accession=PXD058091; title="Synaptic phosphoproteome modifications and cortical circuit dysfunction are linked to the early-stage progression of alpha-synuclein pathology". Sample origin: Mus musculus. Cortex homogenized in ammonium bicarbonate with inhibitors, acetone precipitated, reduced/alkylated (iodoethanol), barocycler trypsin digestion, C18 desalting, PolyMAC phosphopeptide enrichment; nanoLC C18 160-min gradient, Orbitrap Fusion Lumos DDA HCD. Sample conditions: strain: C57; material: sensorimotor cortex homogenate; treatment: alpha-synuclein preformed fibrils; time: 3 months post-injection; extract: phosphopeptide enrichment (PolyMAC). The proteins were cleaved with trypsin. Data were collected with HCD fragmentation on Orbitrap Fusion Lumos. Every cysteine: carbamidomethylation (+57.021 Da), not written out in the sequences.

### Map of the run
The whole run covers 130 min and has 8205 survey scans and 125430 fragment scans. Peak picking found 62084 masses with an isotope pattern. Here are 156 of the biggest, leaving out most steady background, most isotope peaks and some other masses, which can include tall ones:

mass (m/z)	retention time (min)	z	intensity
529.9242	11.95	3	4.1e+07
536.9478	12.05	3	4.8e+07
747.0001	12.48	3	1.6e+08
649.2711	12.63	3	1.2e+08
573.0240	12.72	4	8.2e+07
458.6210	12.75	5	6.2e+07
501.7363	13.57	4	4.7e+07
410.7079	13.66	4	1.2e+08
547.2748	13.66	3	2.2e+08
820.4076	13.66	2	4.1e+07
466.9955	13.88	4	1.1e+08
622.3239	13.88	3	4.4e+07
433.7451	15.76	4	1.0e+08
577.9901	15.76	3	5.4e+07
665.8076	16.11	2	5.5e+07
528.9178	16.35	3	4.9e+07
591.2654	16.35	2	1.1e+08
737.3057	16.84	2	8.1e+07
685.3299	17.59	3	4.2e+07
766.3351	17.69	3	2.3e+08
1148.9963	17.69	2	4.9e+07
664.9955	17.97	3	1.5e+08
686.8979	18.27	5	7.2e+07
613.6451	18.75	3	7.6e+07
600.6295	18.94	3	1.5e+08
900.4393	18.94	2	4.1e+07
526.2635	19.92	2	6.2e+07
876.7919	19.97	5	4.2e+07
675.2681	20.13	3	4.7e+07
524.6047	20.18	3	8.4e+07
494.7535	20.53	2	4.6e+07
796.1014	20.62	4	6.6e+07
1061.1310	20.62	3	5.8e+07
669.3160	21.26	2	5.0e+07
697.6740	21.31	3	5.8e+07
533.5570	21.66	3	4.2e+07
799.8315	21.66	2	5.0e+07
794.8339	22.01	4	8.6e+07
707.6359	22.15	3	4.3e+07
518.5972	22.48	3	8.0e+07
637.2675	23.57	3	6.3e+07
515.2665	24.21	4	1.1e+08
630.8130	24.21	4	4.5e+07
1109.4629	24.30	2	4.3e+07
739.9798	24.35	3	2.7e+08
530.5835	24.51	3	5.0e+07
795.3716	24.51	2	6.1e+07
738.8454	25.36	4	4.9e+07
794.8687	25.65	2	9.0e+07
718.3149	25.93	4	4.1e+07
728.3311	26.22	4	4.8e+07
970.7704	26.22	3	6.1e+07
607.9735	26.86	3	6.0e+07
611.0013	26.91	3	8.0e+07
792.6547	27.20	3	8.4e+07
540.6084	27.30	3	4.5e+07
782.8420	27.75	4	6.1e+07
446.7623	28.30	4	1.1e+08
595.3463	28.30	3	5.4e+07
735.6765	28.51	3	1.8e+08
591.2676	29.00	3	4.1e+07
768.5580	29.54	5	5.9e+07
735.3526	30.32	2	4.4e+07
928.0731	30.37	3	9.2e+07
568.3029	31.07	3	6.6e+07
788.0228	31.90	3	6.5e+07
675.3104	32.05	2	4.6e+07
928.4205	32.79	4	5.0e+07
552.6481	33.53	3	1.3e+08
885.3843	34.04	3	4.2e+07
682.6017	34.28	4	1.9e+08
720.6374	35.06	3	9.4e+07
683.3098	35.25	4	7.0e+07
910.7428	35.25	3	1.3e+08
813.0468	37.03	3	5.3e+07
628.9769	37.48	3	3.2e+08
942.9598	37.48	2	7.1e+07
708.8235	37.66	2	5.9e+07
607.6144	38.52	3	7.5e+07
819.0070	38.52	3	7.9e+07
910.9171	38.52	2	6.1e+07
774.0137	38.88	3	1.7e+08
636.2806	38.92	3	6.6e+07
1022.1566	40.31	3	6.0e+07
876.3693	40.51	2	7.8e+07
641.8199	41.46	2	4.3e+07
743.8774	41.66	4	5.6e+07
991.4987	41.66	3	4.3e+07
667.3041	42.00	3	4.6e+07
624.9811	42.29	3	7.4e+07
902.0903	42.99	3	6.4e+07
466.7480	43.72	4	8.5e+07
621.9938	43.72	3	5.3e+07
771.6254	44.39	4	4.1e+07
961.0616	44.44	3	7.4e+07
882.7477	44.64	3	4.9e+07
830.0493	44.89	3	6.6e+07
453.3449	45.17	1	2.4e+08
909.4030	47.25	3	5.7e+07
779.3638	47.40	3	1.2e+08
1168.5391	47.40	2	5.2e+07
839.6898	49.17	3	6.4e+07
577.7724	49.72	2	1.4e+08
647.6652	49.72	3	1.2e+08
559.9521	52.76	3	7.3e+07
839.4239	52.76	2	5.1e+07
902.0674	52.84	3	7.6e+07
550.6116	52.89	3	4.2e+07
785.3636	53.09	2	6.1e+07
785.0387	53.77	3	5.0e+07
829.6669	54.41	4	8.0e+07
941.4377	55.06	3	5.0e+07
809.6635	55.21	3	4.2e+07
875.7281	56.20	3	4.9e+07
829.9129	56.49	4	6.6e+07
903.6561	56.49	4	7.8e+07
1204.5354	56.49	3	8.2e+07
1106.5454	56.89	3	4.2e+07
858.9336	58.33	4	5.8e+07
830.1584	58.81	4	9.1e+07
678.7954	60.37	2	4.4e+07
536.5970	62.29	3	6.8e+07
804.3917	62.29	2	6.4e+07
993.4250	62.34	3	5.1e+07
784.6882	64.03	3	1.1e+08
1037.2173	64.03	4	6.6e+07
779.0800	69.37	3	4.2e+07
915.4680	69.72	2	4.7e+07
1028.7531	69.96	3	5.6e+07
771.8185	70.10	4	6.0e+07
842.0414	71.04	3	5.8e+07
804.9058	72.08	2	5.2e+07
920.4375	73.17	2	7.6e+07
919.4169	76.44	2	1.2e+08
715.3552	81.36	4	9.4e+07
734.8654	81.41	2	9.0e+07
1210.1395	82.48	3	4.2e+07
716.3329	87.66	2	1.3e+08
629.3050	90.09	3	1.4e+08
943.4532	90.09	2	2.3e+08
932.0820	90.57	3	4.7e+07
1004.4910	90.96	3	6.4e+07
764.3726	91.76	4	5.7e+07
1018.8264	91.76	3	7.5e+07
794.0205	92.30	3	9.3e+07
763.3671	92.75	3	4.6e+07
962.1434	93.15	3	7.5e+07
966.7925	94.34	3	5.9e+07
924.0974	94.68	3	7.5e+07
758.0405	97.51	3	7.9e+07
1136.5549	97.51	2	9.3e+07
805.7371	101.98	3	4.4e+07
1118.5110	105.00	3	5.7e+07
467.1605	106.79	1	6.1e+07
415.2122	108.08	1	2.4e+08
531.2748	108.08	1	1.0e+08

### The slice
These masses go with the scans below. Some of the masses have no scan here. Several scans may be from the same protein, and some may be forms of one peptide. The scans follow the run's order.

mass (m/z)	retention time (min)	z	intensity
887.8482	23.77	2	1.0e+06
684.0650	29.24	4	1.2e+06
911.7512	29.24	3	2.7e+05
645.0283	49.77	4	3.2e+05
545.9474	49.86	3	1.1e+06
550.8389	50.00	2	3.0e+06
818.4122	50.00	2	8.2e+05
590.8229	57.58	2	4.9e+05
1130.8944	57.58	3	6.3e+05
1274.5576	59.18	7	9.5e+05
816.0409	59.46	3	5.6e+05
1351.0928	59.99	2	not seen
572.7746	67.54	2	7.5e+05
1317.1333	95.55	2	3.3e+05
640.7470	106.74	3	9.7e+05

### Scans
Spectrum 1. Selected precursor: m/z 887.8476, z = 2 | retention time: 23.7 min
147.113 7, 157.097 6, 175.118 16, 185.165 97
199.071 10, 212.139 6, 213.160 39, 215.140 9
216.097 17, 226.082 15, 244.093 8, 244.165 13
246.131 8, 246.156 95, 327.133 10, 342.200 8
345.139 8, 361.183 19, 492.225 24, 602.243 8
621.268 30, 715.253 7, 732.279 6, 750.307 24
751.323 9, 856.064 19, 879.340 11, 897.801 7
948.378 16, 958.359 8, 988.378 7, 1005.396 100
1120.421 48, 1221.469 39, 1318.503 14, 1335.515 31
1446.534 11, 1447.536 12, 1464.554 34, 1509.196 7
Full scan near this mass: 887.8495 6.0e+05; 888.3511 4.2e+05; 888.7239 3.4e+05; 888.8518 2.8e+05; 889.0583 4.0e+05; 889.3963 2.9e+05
First choice: VIENTDGS[+79.9663]EEEMDAR
Match probability: 0.99
Other candidates: none
Source protein: Myosin-11 (Myh11, O08638)
Peak labels: 175.118 y1+; 246.156 y2+; 361.183 y3+; 492.225 y4+; 621.268 y5+; 750.307 y6+; 879.340 y7+; 213.160 b2+; 342.200 b3+; 948.378 y8-H3PO4+; 1005.396 y9-H3PO4+; 1120.421 y10-H3PO4+; 1221.469 y11-H3PO4+; 1335.515 y12-H3PO4+; 1464.554 y13-H3PO4+; 185.165 a2+; 216.097 NT internal; 226.082 EN-H2O internal; 244.093 EN internal; 345.139 ENT internal

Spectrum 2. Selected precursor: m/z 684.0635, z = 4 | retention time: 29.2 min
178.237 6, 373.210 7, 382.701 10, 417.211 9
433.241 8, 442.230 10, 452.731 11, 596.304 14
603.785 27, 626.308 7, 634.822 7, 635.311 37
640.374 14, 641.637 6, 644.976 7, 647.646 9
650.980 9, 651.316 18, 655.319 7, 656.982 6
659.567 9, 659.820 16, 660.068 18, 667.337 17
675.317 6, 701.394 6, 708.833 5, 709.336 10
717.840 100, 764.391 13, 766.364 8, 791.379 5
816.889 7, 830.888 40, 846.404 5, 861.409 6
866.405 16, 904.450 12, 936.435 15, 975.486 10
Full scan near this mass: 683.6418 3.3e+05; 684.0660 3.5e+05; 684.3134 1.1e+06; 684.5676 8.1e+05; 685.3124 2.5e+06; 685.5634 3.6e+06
First choice: TGEGHRREPADLDPEAAS[+79.9663]PAYSQAK
Match probability: 0.90
Other candidates: none
Source protein: Isoform 6 of Unconventional myosin-XVIIIa (Myo18a, Q9JMH9-6)
Peak labels: 433.241 y4+; 596.304 y5+; 667.337 y6+; 764.391 y7+; 382.701 y7++; 603.785 b11++; 717.840 b13++; 766.364 b14++; 830.888 b15++; 866.405 b16++; 417.211 y8-H3PO4++; 904.450 y9-H3PO4+; 452.731 y9-H3PO4++; 975.486 y10-H3PO4+; 651.316 b12-H2O++; 708.833 b13-H2O++; 936.435 b18-H3PO4++; 659.567 p-H3PO4++++; 659.820 p-H3PO4++++ isotope; 660.068 p-H3PO4++++ 2nd isotope

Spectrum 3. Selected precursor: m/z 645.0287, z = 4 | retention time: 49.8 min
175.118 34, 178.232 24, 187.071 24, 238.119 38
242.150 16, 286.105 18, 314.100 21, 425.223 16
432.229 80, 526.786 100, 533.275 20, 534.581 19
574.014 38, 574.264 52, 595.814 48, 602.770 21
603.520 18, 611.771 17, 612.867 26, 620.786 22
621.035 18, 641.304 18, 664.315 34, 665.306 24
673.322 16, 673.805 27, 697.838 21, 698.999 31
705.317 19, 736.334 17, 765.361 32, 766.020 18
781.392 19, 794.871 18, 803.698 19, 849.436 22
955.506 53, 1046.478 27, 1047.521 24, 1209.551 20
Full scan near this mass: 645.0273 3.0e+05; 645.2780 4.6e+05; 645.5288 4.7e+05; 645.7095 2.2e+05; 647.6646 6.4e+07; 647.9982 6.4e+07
First choice: ADSEY[+79.9663]TDKLQHYTSGHMTPGMK
Match probability: 0.45
Other candidates: ADS[+79.9663]EYTDKLQHYTSGHMTPGMK, 0.30; ADSEYT[+79.9663]DKLQHYTSGHMTPGMK, 0.15
Positional isomers that this scan does not fully resolve.
Source protein: Ephrin type-B receptor 2 (Ephb2, P54763)
Peak labels (top candidate): 432.229 y4+; 533.275 y5+; 664.315 y6+; 1046.478 y10+; 1209.551 y11+; 673.805 y12++; 187.071 b2+

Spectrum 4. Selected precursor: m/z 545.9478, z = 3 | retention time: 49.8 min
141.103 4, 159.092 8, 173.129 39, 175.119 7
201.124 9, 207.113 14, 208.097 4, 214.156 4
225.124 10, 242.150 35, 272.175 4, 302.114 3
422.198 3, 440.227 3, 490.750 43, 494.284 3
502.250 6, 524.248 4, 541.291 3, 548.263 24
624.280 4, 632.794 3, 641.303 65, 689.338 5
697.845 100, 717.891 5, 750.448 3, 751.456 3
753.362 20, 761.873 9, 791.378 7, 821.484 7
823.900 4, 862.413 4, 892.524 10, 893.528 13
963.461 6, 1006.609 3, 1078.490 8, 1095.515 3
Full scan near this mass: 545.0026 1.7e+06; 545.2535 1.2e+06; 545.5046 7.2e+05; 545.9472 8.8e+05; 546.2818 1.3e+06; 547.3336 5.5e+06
First choice: LQIWDTAGQERYR
Match probability: 0.90
Other candidates: LQLWDTAGQERYR, 0.10
The I/L forms fit the peaks equally well.
Source protein: Ras-related protein Rab-3A (Rab3a, P63011) (or a close relative)
Peak labels (top candidate): 175.119 y1+; 494.284 y3+; 440.227 y7++; 490.750 y8++; 1095.515 y9+; 548.263 y9++; 641.303 y10++; 697.845 y11++; 761.873 y12++; 242.150 b2+; 791.378 y6-NH3+; 862.413 y7-NH3+; 963.461 y8-NH3+; 1078.490 y9-NH3+; 632.794 y10-NH3++; 689.338 y11-NH3++; 753.362 y12-NH3++; 225.124 b2-NH3+; 214.156 a2+; 302.114 WD internal; 159.092 imm(W)

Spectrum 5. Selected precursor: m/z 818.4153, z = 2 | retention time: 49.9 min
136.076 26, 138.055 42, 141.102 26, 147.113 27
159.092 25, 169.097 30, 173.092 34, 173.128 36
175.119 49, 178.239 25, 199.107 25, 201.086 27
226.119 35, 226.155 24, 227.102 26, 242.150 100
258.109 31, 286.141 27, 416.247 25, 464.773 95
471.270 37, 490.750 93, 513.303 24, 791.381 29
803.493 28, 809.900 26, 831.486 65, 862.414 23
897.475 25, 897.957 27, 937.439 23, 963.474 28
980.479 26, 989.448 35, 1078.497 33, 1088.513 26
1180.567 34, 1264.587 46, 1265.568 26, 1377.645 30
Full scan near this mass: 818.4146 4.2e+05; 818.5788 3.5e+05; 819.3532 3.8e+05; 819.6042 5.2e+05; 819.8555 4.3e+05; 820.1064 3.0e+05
Same neutral mass as scan 4, at another charge and at about the same time. Shared peaks include that scan's b2+, y1+ and y8++.
First choice: LQIWDTAGQERYR
Match probability: 0.80
Other candidates: LQLWDTAGQERYR, 0.10
The I/L forms fit the peaks equally well.
Source protein: Ras-related protein Rab-3A (Rab3a, P63011) (or a close relative)
Peak labels (top candidate): 175.119 y1+; 980.479 y8+; 490.750 y8++; 242.150 b2+; 791.381 y6-NH3+; 862.414 y7-NH3+; 963.474 y8-NH3+; 1078.497 y9-NH3+; 1264.587 y10-NH3+; 1377.645 y11-NH3+; 809.900 p-NH3++; 136.076 imm(Y); 159.092 imm(W)

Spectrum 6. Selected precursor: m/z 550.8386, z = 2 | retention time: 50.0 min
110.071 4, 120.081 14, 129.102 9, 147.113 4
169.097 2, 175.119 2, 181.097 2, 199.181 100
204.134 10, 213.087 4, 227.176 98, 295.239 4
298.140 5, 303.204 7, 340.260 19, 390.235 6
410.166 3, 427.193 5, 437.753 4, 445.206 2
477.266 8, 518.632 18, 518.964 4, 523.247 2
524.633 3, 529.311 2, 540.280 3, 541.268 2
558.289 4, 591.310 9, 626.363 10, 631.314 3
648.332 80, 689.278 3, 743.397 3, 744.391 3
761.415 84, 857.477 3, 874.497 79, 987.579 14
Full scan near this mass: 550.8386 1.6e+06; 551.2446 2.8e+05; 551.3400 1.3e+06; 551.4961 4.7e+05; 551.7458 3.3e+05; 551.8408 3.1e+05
First choice: ILIIGNSSVGK
Match probability: 0.55
Other candidates: LLIIGNSSVGK, 0.20; LLLIGNSSVGK, 0.20
The I/L forms fit the peaks equally well.
Source protein: Ras-related protein Rab-3A (Rab3a, P63011) (or a close relative)
Peak labels (top candidate): 147.113 y1+; 204.134 y2+; 303.204 y3+; 390.235 y4+; 477.266 y5+; 591.310 y6+; 648.332 y7+; 761.415 y8+; 874.497 y9+; 437.753 y9++; 987.579 y10+; 227.176 b2+; 340.260 b3+; 129.102 y1-H2O+; 743.397 y8-H2O+; 744.391 y8-NH3+; 857.477 y9-NH3+; 199.181 a2+

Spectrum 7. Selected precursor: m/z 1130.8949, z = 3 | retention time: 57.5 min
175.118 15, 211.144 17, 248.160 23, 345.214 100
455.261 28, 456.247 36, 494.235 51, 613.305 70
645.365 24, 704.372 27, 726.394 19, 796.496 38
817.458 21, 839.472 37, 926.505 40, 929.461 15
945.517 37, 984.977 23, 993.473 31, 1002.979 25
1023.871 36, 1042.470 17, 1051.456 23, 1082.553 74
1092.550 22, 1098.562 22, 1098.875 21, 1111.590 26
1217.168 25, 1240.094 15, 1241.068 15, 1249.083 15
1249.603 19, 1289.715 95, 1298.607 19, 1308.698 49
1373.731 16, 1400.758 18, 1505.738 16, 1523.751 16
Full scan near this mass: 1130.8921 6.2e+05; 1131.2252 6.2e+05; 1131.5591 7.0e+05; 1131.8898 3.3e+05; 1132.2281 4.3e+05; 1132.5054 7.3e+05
First choice: RGAAAADLLSSS[+79.9663]PESQHGGTQPPGGGQPLLQPTK
Match probability: 0.70
Other candidates: RGAAAADLLSS[+79.9663]SPESQHGGTQPPGGGQPLLQPTK, 0.15; anything else, 0.15
Positional isomers that this scan does not fully resolve.
Source protein: Tyrosine-protein phosphatase non-receptor type 23 (Ptpn23, Q6PB44)
Peak labels (top candidate): 248.160 y2+; 345.214 y3+; 796.496 y7+; 1289.715 y13+; 645.365 y13++; 613.305 b7+; 726.394 b8+; 839.472 b9+; 926.505 b10+; 1051.456 b21++; 455.261 y4-H2O+; 456.247 y4-NH3+; 1400.758 y14-NH3+; 1082.553 b12-H3PO4+; 1042.470 b21-H2O++; 1249.083 b27-H3PO4++; 211.144 PL internal; 494.235 PPGGGQ internal

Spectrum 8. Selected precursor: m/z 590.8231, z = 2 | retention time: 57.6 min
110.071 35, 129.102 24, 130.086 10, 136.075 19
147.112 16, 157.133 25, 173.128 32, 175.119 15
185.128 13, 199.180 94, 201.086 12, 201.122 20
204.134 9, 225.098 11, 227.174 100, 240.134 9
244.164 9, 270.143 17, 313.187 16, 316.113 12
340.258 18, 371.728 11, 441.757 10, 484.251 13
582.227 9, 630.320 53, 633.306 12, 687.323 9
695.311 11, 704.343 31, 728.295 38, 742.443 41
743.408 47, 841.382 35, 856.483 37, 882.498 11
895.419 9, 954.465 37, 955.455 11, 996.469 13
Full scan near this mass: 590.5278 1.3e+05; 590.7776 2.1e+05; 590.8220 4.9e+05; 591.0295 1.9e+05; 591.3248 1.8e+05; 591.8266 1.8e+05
First choice: ILIIGNS[+79.9663]SVGK
Match probability: 0.45
Other candidates: LLIIGNSS[+79.9663]VGK, 0.20; LLIIGNS[+79.9663]SVGK, 0.15; LLLIGNS[+79.9663]SVGK, 0.15
Source protein: Ras-related protein Rab-3A (Rab3a, P63011) (or a close relative)
Peak labels (top candidate): 147.112 y1+; 204.134 y2+; 728.295 y7+; 841.382 y8+; 954.465 y9+; 227.174 b2+; 340.258 b3+; 129.102 y1-H2O+; 130.086 y1-NH3+; 630.320 y7-H3PO4+; 743.408 y8-H3PO4+; 856.483 y9-H3PO4+; 199.180 a2+

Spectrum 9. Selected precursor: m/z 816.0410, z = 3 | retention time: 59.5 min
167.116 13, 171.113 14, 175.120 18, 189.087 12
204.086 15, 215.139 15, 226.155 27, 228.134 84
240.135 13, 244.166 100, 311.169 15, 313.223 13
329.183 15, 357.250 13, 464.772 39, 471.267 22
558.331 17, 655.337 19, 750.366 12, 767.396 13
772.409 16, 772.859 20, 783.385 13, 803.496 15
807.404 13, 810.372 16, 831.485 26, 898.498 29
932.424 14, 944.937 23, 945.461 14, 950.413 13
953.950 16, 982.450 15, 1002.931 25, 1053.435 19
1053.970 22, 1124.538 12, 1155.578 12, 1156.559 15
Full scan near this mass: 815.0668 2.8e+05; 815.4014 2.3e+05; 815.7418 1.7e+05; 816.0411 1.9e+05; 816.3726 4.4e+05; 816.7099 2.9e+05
First choice: GGLLTSEEDSGFSTS[+79.9663]PKDNSLPK
Match probability: 0.60
Other candidates: GGLLTSEEDSGFS[+79.9663]TSPKDNSLPK, 0.15; GGLLTSEEDSGFST[+79.9663]SPKDNSLPK, 0.10; GGLLTSEEDS[+79.9663]GFSTSPKDNSLPK, 0.05
Positional isomers that this scan does not fully resolve.
Source protein: Zinc finger protein 148 (Znf148, Q61624)
Peak labels (top candidate): 244.166 y2+; 357.250 y3+; 558.331 y5+; 898.498 y8+; 772.859 y14++; 1002.931 y18++; 1053.435 y19++; 228.134 b3+; 226.155 y2-H2O+; 655.337 y6-H2O+; 1155.578 y11-H3PO4+; 950.413 y17-H2O++; 953.950 y18-H3PO4++; 783.385 p-H3PO4+++; 810.372 p-NH3+++; 171.113 GL internal; 189.087 TS internal; 215.139 LT internal

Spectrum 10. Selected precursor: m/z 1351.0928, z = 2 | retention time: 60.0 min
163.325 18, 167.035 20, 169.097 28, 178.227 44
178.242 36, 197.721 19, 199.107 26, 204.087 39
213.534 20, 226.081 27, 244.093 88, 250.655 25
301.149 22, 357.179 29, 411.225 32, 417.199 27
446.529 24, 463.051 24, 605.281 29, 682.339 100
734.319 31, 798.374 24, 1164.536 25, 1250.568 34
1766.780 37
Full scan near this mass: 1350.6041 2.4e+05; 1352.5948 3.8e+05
First choice: ENIPT[+79.9663]PALESTESSNTTIEDEDVK selected as M+2
Match probability: 0.20
Other candidates: ENIPT[+79.9663]PALESTESSN[+0.9840]TTIEDEDVK selected as M+1, 0.15; ENIPTPALESTES[+79.9663]SNTTIEDEDVK selected as M+2, 0.10; ENIPTPALEST[+79.9663]ESSNTTIEDEDVK selected as M+2, 0.05; anything else, 0.50
Source protein: Calcium/calmodulin-dependent protein kinase II, delta (Camk2d, F6RWZ9), if the peptide is right
Peak labels (top candidate): 605.281 y5+; 734.319 y6+; 1250.568 y11+; 244.093 b2+; 357.179 b3+; 1766.780 y16-NH3+; 226.081 b2-H2O+; 411.225 PALE internal

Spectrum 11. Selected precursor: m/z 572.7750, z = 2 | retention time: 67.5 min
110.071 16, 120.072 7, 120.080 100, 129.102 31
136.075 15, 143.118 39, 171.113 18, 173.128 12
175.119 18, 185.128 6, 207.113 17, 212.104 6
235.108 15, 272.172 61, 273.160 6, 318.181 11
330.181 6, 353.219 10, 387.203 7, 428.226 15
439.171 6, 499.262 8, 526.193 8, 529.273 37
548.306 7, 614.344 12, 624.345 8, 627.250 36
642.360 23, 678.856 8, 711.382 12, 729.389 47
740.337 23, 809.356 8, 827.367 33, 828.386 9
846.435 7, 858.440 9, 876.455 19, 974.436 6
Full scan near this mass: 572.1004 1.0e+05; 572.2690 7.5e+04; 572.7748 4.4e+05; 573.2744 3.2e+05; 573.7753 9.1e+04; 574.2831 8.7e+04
First choice: GLFSLTSS[+79.9663]PR
Match probability: 0.98
Other candidates: none
Source protein: Cell adhesion molecule 1 (Cadm1, E0CY16)
Peak labels: 175.119 y1+; 272.172 y2+; 439.171 y3+; 627.250 y5+; 740.337 y6+; 827.367 y7+; 974.436 y8+; 171.113 b2+; 318.181 b3+; 428.226 y4-H3PO4+; 529.273 y5-H3PO4+; 642.360 y6-H3PO4+; 729.389 y7-H3PO4+; 809.356 y7-H2O+; 876.455 y8-H3PO4+; 387.203 b4-H2O+; 143.118 a2+; 207.113 FS-CO internal; 235.108 FS internal; 120.080 imm(F)

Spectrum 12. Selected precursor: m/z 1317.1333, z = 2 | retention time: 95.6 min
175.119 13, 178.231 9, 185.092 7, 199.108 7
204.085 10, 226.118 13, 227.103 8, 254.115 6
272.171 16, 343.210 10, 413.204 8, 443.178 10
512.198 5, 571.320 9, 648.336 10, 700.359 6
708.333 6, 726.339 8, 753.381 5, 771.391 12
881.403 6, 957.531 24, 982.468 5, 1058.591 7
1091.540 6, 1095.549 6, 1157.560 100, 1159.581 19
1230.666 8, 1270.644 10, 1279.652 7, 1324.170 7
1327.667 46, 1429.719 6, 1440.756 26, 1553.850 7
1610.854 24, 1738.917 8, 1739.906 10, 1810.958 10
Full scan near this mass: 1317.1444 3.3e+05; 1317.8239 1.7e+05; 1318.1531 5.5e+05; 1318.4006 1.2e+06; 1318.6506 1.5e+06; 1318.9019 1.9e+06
First choice: TLS[+79.9663]PSEEAQGLLGLPSMAAEVEAPR
Match probability: 0.65
Other candidates: T[+79.9663]LSPSEEAQGLLGLPSMAAEVEAPR, 0.20; TLSPS[+79.9663]EEAQGLLGLPSMAAEVEAPR, 0.10
Positional isomers that this scan does not fully resolve.
Source protein: 3',5'-cyclic-AMP phosphodiesterase 4A (Pde4a, O89084)
Peak labels (top candidate): 175.119 y1+; 272.171 y2+; 343.210 y3+; 571.320 y5+; 700.359 y6+; 771.391 y7+; 1157.560 y11+; 1270.644 y12+; 1327.667 y13+; 1440.756 y14+; 1610.854 y16+; 1738.917 y17+; 753.381 y7-H2O+; 185.092 PS internal; 443.178 PSEE internal; 1739.906 y17+ isotope

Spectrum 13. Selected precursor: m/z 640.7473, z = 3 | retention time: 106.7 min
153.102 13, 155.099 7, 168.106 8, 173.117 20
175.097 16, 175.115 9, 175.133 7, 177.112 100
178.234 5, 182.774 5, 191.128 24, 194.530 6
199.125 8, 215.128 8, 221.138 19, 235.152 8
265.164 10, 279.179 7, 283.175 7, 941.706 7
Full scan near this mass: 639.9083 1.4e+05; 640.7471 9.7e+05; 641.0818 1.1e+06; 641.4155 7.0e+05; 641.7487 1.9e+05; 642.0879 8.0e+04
First choice: no confident match

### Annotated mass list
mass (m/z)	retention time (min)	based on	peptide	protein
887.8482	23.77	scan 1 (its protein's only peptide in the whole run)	VIENTDGS[+79.9663]EEEMDAR	Myh11 (rests on one peptide)
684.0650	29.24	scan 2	TGEGHRREPADLDPEAAS[+79.9663]PAYSQAK	Myo18a
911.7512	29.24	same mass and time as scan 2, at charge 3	TGEGHRREPADLDPEAAS[+79.9663]PAYSQAK	Myo18a
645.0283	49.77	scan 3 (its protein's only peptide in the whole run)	ADSEY[+79.9663]TDKLQHYTSGHMTPGMK (site uncertain)	Ephb2 (rests on one peptide)
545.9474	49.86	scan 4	LQIWDTAGQERYR	Rab3a (or a close relative)
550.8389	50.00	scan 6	ILIIGNSSVGK (I or L uncertain)	Rab3a (or a close relative)
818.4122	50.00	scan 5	LQIWDTAGQERYR (I or L uncertain)	Rab3a (or a close relative)
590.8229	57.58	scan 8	ILIIGNS[+79.9663]SVGK (site uncertain)	Rab3a (or a close relative)
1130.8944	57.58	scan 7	RGAAAADLLSSS[+79.9663]PESQHGGTQPPGGGQPLLQPTK (site uncertain)	Ptpn23
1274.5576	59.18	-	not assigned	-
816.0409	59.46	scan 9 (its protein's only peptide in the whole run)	GGLLTSEEDSGFSTS[+79.9663]PKDNSLPK (site uncertain)	Znf148 (rests on one peptide)
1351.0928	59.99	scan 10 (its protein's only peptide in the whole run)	ENIPT[+79.9663]PALESTESSNTTIEDEDVK selected as M+2 (only a guess)	Camk2d, if the peptide is right (rests on one peptide)
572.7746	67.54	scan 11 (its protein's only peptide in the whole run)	GLFSLTSS[+79.9663]PR	Cadm1 (rests on one peptide)
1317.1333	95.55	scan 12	TLS[+79.9663]PSEEAQGLLGLPSMAAEVEAPR (site uncertain)	Pde4a
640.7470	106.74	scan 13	not assigned	-

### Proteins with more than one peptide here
- Scans 4, 5, 6 and 8: 2 peptides of Ras-related protein Rab-3A (Rab3a, P63011). These scans cover residues 25-35 and 73-85 of its 220 residues. Each could also come from a close relative.